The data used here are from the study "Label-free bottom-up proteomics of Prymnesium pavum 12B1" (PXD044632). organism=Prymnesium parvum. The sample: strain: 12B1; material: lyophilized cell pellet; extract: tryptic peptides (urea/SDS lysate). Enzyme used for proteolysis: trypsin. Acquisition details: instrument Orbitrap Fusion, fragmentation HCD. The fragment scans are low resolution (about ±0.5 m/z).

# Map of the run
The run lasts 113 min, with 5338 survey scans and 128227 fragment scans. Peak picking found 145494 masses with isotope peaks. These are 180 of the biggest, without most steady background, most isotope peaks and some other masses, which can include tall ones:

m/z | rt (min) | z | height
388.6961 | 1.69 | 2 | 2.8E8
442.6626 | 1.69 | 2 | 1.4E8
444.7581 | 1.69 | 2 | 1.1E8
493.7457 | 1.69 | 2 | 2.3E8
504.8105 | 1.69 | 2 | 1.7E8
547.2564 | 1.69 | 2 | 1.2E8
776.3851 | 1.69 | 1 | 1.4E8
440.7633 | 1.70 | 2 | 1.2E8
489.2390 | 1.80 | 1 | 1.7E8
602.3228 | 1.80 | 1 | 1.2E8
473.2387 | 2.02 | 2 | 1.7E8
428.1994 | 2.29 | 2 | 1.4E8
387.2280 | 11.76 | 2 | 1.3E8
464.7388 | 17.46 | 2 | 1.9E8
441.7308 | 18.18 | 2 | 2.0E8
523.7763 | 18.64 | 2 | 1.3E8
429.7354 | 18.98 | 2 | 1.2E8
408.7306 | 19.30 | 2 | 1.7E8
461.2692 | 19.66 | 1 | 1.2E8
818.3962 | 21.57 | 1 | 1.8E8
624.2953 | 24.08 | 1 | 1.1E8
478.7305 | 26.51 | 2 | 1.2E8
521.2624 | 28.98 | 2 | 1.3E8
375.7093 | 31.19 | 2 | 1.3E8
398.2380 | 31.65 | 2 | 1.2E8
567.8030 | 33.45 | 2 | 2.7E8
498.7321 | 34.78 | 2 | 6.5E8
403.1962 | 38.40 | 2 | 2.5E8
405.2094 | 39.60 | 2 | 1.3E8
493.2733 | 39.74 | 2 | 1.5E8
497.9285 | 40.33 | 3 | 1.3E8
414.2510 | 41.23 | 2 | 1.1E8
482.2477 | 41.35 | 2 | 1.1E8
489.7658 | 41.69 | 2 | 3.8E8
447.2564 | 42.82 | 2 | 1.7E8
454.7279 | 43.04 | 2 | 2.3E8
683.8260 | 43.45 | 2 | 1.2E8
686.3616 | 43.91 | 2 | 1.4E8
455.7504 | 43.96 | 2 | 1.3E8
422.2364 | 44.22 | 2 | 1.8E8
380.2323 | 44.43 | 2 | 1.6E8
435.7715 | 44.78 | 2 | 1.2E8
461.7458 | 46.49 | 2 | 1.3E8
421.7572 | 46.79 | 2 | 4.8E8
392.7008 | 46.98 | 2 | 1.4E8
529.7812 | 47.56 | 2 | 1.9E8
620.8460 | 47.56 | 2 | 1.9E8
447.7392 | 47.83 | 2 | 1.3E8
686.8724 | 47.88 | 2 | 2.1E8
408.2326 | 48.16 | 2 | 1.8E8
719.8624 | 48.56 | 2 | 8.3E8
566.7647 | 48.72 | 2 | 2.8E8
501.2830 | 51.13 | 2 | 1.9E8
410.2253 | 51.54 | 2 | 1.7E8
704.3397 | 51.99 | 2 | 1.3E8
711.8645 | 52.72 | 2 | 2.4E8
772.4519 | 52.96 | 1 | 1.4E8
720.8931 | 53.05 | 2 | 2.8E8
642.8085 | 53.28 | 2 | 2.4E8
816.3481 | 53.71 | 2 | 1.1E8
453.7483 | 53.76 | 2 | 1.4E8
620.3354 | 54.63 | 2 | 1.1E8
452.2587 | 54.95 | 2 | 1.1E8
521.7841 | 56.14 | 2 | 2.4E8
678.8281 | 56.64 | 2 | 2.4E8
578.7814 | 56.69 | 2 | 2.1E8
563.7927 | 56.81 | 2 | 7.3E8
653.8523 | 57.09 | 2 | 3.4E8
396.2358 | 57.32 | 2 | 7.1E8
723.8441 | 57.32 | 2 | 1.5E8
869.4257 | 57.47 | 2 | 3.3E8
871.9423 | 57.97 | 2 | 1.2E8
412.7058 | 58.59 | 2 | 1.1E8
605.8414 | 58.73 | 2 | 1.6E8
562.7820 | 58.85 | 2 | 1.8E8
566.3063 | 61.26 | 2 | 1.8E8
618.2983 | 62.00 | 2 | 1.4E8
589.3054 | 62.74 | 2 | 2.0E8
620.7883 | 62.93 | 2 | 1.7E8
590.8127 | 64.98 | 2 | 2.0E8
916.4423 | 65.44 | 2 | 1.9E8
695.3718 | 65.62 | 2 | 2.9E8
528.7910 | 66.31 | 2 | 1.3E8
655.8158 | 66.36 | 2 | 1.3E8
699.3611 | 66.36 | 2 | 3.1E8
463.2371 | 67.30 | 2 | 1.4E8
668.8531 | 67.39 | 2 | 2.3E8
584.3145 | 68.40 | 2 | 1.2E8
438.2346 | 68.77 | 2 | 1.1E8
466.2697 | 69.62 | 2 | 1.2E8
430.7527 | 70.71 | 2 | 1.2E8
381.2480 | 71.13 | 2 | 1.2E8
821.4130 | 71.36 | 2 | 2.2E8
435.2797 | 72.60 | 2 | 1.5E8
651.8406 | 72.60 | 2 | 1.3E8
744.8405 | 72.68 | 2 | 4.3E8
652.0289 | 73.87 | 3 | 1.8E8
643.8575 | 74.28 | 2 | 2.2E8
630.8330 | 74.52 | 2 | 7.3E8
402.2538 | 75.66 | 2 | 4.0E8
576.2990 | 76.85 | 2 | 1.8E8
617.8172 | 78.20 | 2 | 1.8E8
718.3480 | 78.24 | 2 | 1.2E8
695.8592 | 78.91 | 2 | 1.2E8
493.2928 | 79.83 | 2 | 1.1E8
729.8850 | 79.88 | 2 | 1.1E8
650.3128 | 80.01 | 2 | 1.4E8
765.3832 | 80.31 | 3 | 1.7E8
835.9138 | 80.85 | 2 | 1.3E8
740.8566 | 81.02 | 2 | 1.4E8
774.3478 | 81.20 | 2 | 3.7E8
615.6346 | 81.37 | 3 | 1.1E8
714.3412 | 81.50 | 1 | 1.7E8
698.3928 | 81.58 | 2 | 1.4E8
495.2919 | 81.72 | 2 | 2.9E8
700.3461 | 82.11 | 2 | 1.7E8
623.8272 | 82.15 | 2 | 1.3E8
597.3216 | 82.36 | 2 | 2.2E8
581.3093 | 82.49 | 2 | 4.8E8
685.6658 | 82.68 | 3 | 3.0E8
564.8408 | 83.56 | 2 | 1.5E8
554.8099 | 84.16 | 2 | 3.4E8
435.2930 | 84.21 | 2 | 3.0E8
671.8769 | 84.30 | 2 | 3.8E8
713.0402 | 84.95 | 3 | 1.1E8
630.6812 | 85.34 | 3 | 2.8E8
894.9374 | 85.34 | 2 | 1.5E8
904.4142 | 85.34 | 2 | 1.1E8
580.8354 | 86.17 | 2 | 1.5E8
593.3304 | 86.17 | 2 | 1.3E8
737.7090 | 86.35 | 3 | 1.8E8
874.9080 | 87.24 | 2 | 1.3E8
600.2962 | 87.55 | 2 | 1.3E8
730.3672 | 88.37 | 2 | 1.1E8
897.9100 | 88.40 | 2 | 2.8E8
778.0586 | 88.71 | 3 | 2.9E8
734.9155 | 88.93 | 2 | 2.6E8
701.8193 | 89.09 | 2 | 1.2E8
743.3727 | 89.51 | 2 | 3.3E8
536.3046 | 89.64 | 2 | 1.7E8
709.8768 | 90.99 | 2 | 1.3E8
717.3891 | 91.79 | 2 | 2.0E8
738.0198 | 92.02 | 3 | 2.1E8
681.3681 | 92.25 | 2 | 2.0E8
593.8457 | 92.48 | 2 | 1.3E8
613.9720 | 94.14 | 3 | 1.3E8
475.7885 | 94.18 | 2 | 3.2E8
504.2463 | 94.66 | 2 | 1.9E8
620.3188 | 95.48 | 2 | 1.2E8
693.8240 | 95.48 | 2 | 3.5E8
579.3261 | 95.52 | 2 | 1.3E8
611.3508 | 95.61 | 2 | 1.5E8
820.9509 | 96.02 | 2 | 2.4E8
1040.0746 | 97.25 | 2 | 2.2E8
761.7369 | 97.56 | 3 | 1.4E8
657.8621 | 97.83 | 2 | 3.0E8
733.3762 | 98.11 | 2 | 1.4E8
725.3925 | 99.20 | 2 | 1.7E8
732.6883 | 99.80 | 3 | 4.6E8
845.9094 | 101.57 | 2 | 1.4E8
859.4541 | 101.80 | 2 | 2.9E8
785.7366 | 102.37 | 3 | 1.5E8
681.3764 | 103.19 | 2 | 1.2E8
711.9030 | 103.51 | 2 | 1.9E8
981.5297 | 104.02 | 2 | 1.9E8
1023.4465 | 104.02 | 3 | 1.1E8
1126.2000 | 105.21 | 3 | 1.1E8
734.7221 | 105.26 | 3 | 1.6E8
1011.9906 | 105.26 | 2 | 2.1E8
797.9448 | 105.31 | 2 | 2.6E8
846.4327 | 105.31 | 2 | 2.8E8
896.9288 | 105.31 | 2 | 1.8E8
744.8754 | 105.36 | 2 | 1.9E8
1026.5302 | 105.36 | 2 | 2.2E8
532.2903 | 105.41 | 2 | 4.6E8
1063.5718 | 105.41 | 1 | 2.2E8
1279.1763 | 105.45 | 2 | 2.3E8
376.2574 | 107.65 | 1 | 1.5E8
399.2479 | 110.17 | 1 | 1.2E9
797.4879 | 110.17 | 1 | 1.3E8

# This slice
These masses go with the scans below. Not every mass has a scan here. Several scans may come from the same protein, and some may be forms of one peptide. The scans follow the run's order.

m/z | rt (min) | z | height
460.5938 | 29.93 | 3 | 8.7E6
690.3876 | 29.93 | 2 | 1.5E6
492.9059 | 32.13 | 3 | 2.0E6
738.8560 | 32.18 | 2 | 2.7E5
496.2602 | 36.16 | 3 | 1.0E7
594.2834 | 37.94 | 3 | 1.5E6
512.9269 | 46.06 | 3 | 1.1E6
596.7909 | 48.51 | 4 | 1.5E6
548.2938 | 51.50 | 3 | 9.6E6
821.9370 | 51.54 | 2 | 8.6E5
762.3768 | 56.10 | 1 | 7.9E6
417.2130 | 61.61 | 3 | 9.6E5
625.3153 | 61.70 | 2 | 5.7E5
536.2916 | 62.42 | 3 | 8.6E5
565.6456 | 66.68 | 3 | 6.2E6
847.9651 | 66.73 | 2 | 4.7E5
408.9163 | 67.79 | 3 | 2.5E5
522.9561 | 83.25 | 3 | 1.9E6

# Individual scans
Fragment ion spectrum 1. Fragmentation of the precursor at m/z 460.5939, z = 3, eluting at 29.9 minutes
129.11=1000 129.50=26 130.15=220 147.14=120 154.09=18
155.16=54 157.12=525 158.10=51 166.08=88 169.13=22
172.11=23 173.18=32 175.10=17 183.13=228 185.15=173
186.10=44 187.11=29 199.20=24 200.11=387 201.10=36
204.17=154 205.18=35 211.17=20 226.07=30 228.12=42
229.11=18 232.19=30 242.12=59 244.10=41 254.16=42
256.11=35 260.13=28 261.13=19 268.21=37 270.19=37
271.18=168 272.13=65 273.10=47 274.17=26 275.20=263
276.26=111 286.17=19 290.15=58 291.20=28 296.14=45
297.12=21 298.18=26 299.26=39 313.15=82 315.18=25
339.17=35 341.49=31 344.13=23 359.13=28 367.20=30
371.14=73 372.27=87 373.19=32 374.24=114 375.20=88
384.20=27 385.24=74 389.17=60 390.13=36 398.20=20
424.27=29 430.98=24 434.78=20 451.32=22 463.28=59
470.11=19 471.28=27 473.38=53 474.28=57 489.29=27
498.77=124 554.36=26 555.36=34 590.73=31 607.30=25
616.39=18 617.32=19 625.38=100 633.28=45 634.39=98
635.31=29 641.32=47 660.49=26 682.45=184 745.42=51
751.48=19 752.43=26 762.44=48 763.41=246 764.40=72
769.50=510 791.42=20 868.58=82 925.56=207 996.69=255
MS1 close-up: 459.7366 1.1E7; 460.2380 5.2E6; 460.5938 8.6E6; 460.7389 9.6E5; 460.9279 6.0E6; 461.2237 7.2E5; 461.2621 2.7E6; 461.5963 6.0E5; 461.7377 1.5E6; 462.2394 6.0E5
Peak identities:
mz,ion
147.14,y1+ +K
204.17,y2+ +G
275.20,y3+ +A
372.27,y4+ +P
625.38,y6+ +PR
313.15,y6++
682.45,y7+ +G
769.50,y8+ +S
385.24,y8++
868.58,y9+ +V
434.78,y9++
925.56,y10+ +G
463.28,y10++
996.69,y11+ +A
498.77,y11++
555.36,y12++ +I
200.11,b2+ +AQ
271.18,b3+ +A
384.20,b4+ +I
129.11,y1-H2O+
183.13,b2-NH3+
254.16,b3-NH3+
367.20,b4-NH3+
172.11,a2+
Likeliest peptide: AQAIAGVSGPRPAGK
Confidence: 99%

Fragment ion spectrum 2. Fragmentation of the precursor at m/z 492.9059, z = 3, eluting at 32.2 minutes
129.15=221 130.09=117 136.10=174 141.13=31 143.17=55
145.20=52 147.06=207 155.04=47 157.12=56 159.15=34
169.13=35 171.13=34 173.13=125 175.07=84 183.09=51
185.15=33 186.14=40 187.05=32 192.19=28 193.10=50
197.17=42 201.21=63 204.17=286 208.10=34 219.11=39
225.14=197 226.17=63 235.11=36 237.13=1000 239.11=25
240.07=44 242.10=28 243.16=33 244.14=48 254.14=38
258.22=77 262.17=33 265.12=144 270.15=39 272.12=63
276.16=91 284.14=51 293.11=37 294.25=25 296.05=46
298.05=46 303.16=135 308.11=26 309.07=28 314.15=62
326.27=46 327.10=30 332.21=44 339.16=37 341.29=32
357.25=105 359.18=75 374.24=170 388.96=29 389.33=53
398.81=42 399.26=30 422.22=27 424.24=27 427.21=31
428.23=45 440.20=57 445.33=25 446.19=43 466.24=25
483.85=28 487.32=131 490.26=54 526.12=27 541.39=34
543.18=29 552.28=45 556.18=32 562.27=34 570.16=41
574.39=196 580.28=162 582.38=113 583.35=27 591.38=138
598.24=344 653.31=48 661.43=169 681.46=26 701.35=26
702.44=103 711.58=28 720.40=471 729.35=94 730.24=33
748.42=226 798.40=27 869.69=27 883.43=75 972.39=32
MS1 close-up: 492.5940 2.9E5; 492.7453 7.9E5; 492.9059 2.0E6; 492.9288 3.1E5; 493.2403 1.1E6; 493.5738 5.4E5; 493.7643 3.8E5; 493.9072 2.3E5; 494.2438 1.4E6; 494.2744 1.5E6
Peak identities:
mz,ion
147.06,y1+ +K
204.17,y2+ +G
303.16,y3+ +V
374.24,y4+ +A
487.32,y5+ +L
574.39,y6+ +S
661.43,y7+ +S
748.42,y8+ +S
440.20,y9++ +M
225.14,b2+ +SH
598.24,b7+
729.35,b8+ +M
129.15,y1-H2O+
186.14,y2-H2O+
357.25,y4-NH3+
308.11,b3-H2O+
466.24,b5-H2O+
580.28,b7-H2O+
730.24,b8+ 13C
Likeliest peptide: SHTGTGGMSSSLAVGK
Confidence: 99%

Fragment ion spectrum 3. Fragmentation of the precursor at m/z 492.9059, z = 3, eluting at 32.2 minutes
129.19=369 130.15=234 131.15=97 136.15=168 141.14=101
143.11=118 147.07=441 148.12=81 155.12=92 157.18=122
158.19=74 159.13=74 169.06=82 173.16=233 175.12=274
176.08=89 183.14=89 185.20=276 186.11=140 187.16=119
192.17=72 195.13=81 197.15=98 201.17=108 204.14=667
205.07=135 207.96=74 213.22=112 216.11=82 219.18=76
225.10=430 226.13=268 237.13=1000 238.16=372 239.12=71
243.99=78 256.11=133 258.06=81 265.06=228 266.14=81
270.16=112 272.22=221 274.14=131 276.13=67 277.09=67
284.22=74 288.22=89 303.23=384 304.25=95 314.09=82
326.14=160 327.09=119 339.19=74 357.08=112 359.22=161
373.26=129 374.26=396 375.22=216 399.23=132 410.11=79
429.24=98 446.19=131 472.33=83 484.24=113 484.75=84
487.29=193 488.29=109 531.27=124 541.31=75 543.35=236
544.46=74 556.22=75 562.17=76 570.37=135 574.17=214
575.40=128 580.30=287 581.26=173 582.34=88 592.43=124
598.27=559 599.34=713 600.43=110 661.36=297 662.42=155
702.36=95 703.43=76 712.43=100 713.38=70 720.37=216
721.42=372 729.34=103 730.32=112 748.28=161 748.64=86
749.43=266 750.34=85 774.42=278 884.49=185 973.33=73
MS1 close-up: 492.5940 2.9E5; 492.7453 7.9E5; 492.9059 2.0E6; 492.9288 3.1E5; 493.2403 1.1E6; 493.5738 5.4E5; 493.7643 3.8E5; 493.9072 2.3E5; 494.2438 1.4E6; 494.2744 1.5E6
The same precursor as scan 2 and at about the same time. Shared peaks include scan 2's b7+, b8+, y1+, y2+, y3+, y4+, y5+ and y7+.
Peak identities:
mz,ion
147.07,y1+ +K
204.14,y2+ +G
303.23,y3+ +V
374.26,y4+ +A
487.29,y5+ +L
661.36,y7+ +SS
225.10,b2+ +SH
326.14,b3+ +T
192.17,b4++ +G
484.24,b5+ +T
541.31,b6+ +G
598.27,b7+ +G
729.34,b8+ +M
129.19,y1-H2O+
197.15,a2+
662.42,y7+ 13C
Likeliest peptide: SHTGTGGMSSSLAVGK
Confidence: 99%

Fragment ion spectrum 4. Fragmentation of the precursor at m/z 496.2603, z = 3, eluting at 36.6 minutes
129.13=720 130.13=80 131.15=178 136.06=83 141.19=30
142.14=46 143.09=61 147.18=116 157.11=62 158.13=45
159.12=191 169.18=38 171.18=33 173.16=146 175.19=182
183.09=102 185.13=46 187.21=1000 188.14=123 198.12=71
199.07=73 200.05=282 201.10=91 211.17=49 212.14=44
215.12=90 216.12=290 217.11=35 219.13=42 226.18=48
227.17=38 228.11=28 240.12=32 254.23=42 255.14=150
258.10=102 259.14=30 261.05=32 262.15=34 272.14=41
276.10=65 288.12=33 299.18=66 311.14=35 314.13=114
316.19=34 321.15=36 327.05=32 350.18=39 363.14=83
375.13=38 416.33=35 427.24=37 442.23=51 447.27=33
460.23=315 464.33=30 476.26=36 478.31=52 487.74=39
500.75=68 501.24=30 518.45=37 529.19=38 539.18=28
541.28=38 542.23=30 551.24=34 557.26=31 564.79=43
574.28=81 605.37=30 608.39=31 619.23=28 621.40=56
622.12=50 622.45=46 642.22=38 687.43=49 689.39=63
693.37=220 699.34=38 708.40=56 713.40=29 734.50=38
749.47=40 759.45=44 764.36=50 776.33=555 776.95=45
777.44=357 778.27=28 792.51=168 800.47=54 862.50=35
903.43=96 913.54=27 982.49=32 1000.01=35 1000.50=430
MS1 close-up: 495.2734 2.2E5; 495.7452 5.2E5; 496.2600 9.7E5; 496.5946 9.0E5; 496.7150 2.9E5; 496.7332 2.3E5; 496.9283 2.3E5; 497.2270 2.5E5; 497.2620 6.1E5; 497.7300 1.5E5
Peak identities:
mz,ion
147.18,y1+ +K
276.10,y2+ +E
363.14,y3+ +S
460.23,y4+ +P
574.28,y5+ +N
687.43,y6+ +L
903.43,y8+ +SE
1000.50,y9+ +P
500.75,y9++
564.79,y10++ +K
708.40,y13++ +SLS
159.12,b2+ +AS
272.14,b3+ +L
800.47,b8+
913.54,b9+ +L
129.13,y1-H2O+
258.10,y2-H2O+
442.23,y4-H2O+
557.26,y5-NH3+
255.14,b3-NH3+
131.15,a2+
Likeliest peptide: ASLSKPSELNPSEK
Confidence: 99%

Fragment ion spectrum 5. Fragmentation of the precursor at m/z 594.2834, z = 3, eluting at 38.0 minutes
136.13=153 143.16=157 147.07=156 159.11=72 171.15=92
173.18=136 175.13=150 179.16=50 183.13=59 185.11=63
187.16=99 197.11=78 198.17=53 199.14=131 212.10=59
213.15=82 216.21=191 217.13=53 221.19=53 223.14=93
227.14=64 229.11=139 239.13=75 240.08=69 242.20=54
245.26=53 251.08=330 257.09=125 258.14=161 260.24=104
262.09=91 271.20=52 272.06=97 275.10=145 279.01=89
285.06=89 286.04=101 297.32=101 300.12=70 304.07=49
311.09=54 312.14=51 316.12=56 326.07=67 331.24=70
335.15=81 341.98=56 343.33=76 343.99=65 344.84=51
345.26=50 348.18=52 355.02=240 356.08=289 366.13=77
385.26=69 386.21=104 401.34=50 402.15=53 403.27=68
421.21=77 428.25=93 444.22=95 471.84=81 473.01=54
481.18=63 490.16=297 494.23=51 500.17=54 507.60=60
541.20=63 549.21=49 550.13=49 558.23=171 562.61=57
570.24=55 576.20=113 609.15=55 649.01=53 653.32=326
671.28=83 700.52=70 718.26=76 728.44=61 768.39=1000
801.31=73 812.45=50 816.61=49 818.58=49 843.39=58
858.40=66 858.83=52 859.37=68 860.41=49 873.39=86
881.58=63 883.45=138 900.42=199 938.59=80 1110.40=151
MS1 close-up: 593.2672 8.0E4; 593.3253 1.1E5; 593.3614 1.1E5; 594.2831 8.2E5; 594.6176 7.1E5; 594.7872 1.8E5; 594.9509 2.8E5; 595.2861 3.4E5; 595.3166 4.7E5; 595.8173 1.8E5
Peak identities:
mz,ion
147.07,y1+ +K
275.10,y2+ +Q
403.27,y3+ +Q
490.16,y4+ +S
653.32,y5+ +Y
768.39,y6+ +D
1110.40,y10+
216.21,b2+ +SK
444.22,b4+ +NN
558.23,b5+ +N
671.28,b6+ +L
728.44,b7+ +G
843.39,b8+ +D
900.42,b9+ +G
257.09,y2-H2O+
258.14,y2-NH3+
386.21,y3-NH3+
199.14,b2-NH3+
541.20,b5-NH3+
136.13,immonium Y
Likeliest peptide: SKNNNLGDGIDYSQQK
Confidence: 99%

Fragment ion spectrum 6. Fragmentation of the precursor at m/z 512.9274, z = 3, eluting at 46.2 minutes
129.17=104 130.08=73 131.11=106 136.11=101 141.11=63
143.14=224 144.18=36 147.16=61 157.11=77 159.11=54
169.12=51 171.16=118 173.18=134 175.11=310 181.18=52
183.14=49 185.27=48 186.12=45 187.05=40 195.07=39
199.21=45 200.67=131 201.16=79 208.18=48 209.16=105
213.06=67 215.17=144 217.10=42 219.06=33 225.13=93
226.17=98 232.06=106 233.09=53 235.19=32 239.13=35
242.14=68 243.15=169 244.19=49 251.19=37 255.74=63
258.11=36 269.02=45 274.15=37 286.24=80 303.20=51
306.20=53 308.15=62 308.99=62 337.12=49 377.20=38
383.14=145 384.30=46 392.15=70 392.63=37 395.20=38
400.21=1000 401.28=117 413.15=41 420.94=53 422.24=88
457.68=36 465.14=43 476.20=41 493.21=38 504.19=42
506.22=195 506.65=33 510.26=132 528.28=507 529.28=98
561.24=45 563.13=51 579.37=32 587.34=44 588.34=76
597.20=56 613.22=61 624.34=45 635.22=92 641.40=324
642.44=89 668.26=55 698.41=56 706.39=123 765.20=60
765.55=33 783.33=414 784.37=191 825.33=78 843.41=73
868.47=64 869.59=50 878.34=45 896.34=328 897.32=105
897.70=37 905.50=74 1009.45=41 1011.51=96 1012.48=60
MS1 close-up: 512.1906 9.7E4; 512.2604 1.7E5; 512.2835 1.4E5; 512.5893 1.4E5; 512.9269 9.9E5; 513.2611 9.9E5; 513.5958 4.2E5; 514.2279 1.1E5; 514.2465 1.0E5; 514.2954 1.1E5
Peak identities:
mz,ion
175.11,y1+ +R
303.20,y2+ +Q
400.21,y3+ +P
200.67,y3++
528.28,y4+ +Q
641.40,y5+ +L
171.16,b2+ +LG
308.15,b3+ +H
395.20,b4+ +S
510.26,b5+ +D
597.20,b6+ +S
668.26,b7+ +A
783.33,b8+ +D
392.15,b8++
896.34,b9+ +L
1009.45,b10+ +L
157.11,y1-H2O+
624.34,y5-NH3+
377.20,b4-H2O+
143.14,a2+
383.14,b8-H2O++ or y3-NH3+
401.28,y3+ 13C
529.28,y4+ 13C
642.44,y5+ 13C
784.37,b8+ 13C
897.32,b9+ 13C
Likeliest peptide: LGHSDSADLLQPQR
Confidence: 99%

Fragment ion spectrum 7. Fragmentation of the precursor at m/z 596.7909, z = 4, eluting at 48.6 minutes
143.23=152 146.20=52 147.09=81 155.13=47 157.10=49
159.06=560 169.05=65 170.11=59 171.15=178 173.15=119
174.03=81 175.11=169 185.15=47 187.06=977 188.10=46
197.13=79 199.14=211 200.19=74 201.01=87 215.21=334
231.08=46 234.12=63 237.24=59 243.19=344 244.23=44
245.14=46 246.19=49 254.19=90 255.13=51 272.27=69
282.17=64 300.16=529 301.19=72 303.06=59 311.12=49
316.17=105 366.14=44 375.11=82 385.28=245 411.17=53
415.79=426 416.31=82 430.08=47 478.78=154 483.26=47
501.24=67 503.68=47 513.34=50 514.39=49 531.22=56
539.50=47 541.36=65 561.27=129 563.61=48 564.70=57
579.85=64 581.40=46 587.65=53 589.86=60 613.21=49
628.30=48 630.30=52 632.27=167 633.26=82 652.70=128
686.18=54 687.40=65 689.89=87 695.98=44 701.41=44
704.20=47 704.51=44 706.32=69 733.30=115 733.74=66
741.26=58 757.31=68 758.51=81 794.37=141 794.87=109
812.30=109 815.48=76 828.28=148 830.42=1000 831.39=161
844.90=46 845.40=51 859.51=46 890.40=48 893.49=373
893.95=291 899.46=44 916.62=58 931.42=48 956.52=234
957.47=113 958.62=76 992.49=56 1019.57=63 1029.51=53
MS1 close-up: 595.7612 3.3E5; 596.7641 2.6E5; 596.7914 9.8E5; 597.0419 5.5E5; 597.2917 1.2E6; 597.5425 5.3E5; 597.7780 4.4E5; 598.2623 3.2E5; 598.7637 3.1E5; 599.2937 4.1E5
Peak identities:
mz,ion
175.11,y1+ +R
375.11,y3+ +AE
561.27,y5+ +GE
632.27,y6+ +A
733.30,y7+ +T
830.42,y8+ +P
415.79,y8++
1029.51,y10+ +AK
579.85,y11++ +E
701.41,y13++ +KD
794.37,y15++ +GE
844.90,y16++ +T
893.49,y17++ +P
652.70,y19+++ +GL
187.06,b2+ +GE
300.16,b3+ +L
215.21,b4++ +E
157.10,y1-H2O+
812.30,y8-H2O+
169.05,b2-H2O+
282.17,b3-H2O+
411.17,b4-H2O+
159.06,a2+
633.26,y6+ 13C
831.39,y8+ 13C
Likeliest peptide: GELEGLPTGEKDEAKPTAGEAER
Confidence: 99%

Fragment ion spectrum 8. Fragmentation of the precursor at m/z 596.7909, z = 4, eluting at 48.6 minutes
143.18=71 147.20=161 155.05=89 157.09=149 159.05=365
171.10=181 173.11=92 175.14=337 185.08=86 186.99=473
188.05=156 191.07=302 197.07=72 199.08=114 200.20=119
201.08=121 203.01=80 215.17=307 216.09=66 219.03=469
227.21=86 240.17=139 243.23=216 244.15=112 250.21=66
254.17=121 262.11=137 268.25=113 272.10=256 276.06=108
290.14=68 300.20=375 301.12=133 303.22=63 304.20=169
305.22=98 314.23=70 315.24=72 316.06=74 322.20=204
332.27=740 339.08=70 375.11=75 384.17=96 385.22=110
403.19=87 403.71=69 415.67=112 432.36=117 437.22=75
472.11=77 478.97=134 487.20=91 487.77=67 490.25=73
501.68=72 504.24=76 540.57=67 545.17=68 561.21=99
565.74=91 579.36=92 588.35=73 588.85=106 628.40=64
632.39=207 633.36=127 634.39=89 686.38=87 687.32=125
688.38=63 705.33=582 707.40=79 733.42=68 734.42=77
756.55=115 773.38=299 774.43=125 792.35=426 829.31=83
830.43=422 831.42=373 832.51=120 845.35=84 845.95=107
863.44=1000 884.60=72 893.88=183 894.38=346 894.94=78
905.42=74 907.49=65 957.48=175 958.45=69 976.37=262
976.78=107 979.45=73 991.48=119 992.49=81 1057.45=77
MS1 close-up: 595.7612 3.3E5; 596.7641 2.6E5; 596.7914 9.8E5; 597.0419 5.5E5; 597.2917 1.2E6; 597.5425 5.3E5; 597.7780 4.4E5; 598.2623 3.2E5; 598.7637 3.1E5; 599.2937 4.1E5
The same precursor as scan 7 and at about the same time. Shared peaks include that scan's b3+, b4++, y1+, y3+, y5+, y6+, y7+ and y8+.
Peak identities:
mz,ion
175.14,y1+ +R
304.20,y2+ +E
375.11,y3+ +A
504.24,y4+ +E
561.21,y5+ +G
632.39,y6+ +A
733.42,y7+ +T
830.43,y8+ +P
186.99,b2+ +GE
300.20,b3+ +L
215.17,b4++ +E
487.20,y4-NH3+
159.05,a2+
Likeliest peptide: GELEGLPTGEKDEAKPTAGEAER
Confidence: 99%

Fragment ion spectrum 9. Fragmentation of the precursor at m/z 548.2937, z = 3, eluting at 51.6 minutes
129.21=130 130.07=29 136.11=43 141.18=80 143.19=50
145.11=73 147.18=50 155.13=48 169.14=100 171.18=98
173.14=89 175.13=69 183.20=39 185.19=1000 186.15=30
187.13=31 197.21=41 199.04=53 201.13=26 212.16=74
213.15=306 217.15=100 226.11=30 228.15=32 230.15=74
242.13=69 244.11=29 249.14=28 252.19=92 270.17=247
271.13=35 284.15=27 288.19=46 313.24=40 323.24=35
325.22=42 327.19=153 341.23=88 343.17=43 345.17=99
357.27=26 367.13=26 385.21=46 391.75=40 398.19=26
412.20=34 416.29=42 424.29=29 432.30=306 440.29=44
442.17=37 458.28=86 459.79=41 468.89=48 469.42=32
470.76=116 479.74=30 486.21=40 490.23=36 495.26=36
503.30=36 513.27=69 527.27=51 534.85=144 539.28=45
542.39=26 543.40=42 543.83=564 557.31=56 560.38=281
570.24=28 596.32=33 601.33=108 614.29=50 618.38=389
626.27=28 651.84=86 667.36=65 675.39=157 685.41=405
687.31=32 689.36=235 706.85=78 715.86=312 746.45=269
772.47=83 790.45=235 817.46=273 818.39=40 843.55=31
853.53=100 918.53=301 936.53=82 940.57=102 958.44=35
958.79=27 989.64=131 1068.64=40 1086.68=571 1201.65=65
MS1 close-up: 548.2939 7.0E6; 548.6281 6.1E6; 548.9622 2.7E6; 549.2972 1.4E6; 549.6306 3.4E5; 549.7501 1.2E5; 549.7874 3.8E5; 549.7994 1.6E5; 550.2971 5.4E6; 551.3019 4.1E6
Peak identities:
mz,ion
147.18,y1+ +K
416.29,y3+ +LR
503.30,y4+ +S
560.38,y5+ +G
675.39,y6+ +D
746.45,y7+ +A
817.46,y8+ +A
918.53,y9+ +T
459.79,y9++
989.64,y10+ +A
495.26,y10++
1086.68,y11+ +P
543.83,y11++
1201.65,y12+ +D
601.33,y12++
651.84,y13++ +T
715.86,y15++ +GA
772.47,y16++ +L
213.15,b2+ +VL
270.17,b3+ +G
341.23,b4+ +A
171.18,b4++
557.31,b6+ +TD
614.29,b14++
129.21,y1-H2O+
1068.64,y11-H2O+
534.85,y11-H2O++
323.24,b4-H2O+
424.29,b5-H2O+
539.28,b6-H2O+
185.19,a2+
252.19,b3-H2O+ or y4++
818.39,y8+ 13C
Likeliest peptide: VLGATDPATAADGSLRK
Confidence: 99%

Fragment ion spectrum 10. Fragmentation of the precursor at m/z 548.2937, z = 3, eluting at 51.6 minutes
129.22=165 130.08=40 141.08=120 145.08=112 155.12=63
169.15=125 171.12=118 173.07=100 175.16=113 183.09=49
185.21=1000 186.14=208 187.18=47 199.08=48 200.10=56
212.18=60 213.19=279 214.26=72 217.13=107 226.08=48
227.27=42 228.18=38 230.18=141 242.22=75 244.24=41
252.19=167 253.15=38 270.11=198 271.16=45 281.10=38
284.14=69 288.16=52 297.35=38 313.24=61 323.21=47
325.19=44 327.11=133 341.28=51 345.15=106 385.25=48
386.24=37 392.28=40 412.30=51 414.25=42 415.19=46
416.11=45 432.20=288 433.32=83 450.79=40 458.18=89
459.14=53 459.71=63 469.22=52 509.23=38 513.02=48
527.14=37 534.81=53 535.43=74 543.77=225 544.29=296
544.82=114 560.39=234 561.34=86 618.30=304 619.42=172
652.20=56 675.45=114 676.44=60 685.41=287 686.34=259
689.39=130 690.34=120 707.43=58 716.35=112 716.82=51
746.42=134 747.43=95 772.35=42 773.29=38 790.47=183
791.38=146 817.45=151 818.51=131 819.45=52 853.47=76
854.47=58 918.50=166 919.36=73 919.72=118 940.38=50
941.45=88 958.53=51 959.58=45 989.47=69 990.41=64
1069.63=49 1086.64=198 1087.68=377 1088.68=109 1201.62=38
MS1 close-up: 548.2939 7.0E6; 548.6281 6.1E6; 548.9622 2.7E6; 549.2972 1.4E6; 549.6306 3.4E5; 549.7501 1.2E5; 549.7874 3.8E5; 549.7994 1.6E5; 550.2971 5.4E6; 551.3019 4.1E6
The same precursor as scan 9 and at about the same time. Recurring here: that scan's y8+, y9+, y9++, y10+, y11+, y11++, y12+ and y15++.
Peak identities:
mz,ion
560.39,y5+
675.45,y6+ +D
746.42,y7+ +A
817.45,y8+ +A
918.50,y9+ +T
459.71,y9++
989.47,y10+ +A
1086.64,y11+ +P
544.29,y11++
1201.62,y12+ +D
716.35,y15++ +GAT
213.19,b2+ +VL
270.11,b3+ +G
341.28,b4+ +A
171.12,b4++
323.21,b4-H2O+
185.21,a2+
242.22,a3+
313.24,a4+
252.19,b3-H2O+ or y4++
561.34,y5+ 13C
676.44,y6+ 13C
919.36,y9+ 13C
Likeliest peptide: VLGATDPATAADGSLRK
Confidence: 99%

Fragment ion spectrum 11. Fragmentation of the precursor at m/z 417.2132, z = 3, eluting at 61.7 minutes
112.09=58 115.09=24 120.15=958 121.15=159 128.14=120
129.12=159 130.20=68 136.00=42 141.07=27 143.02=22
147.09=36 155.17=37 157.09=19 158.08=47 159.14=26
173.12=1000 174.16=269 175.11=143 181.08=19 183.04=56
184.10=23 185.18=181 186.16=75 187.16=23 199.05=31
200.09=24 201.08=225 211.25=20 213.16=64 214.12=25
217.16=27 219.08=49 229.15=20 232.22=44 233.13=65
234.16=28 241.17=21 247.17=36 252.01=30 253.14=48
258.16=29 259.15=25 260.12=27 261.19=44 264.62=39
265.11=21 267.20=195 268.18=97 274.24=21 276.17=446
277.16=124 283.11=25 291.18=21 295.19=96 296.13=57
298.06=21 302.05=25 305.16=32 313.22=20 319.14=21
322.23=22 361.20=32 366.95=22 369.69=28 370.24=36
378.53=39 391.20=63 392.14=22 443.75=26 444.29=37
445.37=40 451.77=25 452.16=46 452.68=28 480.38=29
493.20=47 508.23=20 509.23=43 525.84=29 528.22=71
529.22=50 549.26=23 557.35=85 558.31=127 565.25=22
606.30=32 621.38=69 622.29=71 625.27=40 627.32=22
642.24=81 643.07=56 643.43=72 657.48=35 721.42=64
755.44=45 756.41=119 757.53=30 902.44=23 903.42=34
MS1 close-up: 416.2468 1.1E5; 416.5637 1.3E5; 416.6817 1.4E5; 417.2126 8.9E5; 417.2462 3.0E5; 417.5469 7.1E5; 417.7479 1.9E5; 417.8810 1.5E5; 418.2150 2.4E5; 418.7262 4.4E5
Peak identities:
mz,ion
175.11,y1+ +R
276.17,y2+ +T
391.20,y3+ +D
528.22,y4+ +H
642.24,y5+ +N
755.44,y6+ +L
902.44,y7+ +F
201.08,b2+ +TV
157.09,y1-H2O+
258.16,y2-H2O+
183.04,b2-H2O+
173.12,a2+
120.15,immonium F
392.14,y3+ 13C
Likeliest peptide: TVFFLNHDTR
Confidence: 99%

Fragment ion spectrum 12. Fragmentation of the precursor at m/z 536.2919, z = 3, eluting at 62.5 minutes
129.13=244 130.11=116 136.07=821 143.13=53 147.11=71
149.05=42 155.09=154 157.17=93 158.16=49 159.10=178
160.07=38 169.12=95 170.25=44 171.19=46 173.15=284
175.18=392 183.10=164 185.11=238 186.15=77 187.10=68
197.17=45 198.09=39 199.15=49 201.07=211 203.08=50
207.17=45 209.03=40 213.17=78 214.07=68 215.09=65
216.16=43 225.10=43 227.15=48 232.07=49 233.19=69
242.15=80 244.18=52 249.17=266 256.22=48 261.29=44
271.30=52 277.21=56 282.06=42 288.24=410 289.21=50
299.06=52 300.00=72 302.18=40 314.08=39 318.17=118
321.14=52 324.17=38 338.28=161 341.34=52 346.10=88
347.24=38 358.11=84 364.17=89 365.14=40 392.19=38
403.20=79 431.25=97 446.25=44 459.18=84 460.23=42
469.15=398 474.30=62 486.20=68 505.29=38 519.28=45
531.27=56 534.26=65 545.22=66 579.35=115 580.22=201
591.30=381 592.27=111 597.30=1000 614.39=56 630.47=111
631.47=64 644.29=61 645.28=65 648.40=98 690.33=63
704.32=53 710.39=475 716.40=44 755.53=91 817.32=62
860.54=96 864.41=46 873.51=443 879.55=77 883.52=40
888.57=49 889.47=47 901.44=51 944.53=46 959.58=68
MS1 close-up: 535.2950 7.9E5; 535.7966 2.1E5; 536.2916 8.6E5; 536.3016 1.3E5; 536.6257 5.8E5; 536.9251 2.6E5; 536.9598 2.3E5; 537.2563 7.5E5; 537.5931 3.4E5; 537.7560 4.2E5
Peak identities: none made
Likeliest peptide: unidentified

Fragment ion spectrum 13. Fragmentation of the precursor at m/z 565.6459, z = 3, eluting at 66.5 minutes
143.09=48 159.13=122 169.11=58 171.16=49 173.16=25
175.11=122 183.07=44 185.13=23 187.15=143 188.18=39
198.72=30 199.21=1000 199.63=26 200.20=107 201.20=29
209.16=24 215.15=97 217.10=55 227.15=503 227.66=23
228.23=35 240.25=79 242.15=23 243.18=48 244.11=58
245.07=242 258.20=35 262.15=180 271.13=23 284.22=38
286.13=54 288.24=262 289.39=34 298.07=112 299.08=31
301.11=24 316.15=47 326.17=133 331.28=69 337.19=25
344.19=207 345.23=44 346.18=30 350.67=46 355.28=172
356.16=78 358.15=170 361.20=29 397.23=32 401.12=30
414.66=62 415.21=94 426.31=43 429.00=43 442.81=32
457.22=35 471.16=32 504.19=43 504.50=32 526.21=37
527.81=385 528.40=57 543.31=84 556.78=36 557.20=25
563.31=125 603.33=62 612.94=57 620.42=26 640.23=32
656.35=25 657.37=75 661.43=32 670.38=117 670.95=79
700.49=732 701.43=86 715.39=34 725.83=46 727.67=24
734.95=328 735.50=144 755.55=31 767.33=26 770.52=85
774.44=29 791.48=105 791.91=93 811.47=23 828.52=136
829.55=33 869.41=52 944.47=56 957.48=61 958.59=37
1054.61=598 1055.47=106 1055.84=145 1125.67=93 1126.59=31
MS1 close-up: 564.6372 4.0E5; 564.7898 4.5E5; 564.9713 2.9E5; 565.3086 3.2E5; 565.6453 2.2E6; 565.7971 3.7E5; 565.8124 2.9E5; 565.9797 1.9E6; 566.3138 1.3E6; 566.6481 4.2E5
Peak identities:
mz,ion
175.11,y1+ +R
288.24,y2+ +I
603.33,y5+ +VSE
700.49,y6+ +P
828.52,y7+ +K
415.21,y7++
957.48,y8+ +E
1054.61,y9+ +P
527.81,y9++
1125.67,y10+ +A
563.31,y10++
612.94,y11++ +V
670.38,y12++ +D
734.95,y13++ +E
791.48,y14++ +L
227.15,b2+ +LL
199.21,a2+
701.43,y6+ 13C
829.55,y7+ 13C
958.59,y8+ 13C
1055.47,y9+ 13C
1126.59,y10+ 13C
Likeliest peptide: LLEDVAPEKPVSEIR
Confidence: 99%

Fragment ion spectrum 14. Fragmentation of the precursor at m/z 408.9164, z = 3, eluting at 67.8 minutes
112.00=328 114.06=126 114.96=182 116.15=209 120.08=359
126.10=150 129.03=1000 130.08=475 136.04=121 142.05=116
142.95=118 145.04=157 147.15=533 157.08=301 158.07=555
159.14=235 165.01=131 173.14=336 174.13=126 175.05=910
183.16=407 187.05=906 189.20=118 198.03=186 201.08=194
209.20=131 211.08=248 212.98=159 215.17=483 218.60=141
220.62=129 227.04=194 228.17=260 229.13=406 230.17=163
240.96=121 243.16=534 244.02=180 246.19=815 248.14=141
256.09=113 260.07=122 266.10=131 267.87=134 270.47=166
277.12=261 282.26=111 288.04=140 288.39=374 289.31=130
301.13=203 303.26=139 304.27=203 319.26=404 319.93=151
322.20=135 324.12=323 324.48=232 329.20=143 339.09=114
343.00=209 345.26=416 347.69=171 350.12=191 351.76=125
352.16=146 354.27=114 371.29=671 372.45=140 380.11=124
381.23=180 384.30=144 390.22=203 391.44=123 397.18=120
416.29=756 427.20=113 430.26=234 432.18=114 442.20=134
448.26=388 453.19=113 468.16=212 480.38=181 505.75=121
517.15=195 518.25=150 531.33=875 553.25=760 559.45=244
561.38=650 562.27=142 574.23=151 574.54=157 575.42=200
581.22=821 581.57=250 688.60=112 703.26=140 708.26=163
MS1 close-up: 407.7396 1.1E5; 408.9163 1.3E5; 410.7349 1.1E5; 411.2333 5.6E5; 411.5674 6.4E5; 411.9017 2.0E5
Peak identities:
mz,ion
175.05,y1+ +R
246.19,y2+ +A
345.26,y3+ +V
416.29,y4+ +A
531.33,y5+ +D
215.17,b2+ +TL
371.29,b3+ +R
228.17,y2-H2O+
354.27,b3-NH3+
372.45,b3+ 13C
Likeliest peptide: TLRPLLDAVAR
Confidence: 99%

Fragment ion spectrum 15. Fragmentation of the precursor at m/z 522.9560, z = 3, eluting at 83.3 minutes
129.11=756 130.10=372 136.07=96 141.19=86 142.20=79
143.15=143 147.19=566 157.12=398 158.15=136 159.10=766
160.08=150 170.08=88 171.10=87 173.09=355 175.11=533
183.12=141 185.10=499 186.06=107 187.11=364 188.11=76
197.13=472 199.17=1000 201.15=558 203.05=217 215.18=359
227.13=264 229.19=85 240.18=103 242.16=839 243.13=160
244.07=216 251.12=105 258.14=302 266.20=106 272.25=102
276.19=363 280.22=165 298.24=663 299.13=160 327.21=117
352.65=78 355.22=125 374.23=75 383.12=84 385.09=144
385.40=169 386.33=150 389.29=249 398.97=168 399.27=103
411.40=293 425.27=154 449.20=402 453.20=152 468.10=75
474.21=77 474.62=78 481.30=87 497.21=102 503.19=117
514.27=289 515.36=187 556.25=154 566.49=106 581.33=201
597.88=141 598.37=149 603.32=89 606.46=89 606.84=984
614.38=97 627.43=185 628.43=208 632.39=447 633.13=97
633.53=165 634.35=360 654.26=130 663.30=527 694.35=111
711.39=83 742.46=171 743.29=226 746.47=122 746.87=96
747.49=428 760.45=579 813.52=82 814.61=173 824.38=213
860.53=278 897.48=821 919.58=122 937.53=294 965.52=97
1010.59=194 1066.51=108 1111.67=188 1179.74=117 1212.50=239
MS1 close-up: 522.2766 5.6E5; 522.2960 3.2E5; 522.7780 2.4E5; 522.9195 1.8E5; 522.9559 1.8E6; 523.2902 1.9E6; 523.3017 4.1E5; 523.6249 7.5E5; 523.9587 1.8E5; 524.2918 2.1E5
Peak identities:
mz,ion
147.19,y1+ +K
276.19,y2+ +E
389.29,y3+ +L
632.39,y5+ +GW
760.45,y6+ +Q
897.48,y7+ +H
449.20,y7++
1010.59,y8+ +L
1111.67,y9+ +T
556.25,y9++
606.84,y10++ +T
663.30,y11++ +I
129.11,b2+ +GA
242.16,b3+ +L
355.22,b4+ +I
468.10,b9++
614.38,y5-H2O+
742.46,y6-H2O+
159.10,immonium W
Likeliest peptide: GALITTLHQGWLEK
Confidence: 99%

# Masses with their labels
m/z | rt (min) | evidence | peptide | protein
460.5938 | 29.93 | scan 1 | AQAIAGVSGPRPAGK | Nucleoside-diphosphate kinase (A0AB34IGK2)
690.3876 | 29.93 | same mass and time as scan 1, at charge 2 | AQAIAGVSGPRPAGK | Nucleoside-diphosphate kinase (A0AB34IGK2)
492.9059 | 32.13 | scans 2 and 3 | SHTGTGGMSSSLAVGK | Uncharacterized protein (A0AB34IVV2)
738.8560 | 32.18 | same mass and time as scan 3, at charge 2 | SHTGTGGMSSSLAVGK | Uncharacterized protein (A0AB34IVV2)
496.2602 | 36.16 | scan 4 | ASLSKPSELNPSEK | Nucleoside-diphosphate kinase (A0AB34IGK2)
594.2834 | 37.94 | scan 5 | SKNNNLGDGIDYSQQK | Uncharacterized protein (A0AB34IVV2)
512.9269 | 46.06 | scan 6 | LGHSDSADLLQPQR | RCC1-like domain-containing protein (A0AB34K6C9)
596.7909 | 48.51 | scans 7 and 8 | GELEGLPTGEKDEAKPTAGEAER | Methyltransferase FkbM domain-containing protein (A0AB34IYP6)
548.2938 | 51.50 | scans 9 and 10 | VLGATDPATAADGSLRK | Nucleoside-diphosphate kinase (A0AB34IGK2)
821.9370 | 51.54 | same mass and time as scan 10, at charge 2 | VLGATDPATAADGSLRK | Nucleoside-diphosphate kinase (A0AB34IGK2)
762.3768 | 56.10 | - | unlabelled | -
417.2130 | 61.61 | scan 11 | TVFFLNHDTR | Vacuolar import/degradation Vid27 C-terminal domain-containing protein (A0AB34JGH0)
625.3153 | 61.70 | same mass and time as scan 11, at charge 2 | TVFFLNHDTR | Vacuolar import/degradation Vid27 C-terminal domain-containing protein (A0AB34JGH0)
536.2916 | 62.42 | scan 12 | unlabelled | -
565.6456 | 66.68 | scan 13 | LLEDVAPEKPVSEIR | Calmodulin (A0AB34KD48)
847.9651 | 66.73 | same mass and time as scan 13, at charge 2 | LLEDVAPEKPVSEIR | Calmodulin (A0AB34KD48)
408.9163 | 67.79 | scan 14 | TLRPLLDAVAR | Uncharacterized protein (A0AB34IMS1)
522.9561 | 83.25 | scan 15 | GALITTLHQGWLEK | Calmodulin (A0AB34KD48)

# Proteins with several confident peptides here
- Scans 1, 4, 9 and 10: 3 peptides of Nucleoside-diphosphate kinase (AB1Y20_013853, A0AB34IGK2). These scans cover residues 110-126, 222-236 and 295-308 of its 413 residues.
- Scans 2, 3 and 5: 2 peptides of Uncharacterized protein (AB1Y20_007605, A0AB34IVV2). These scans cover residues 86-101 and 256-271 of its 311 residues.
- Scans 13 and 15: 2 peptides of Calmodulin (AB1Y20_001329, A0AB34KD48). These scans cover residues 1337-1350 and 1564-1578 of its 1949 residues.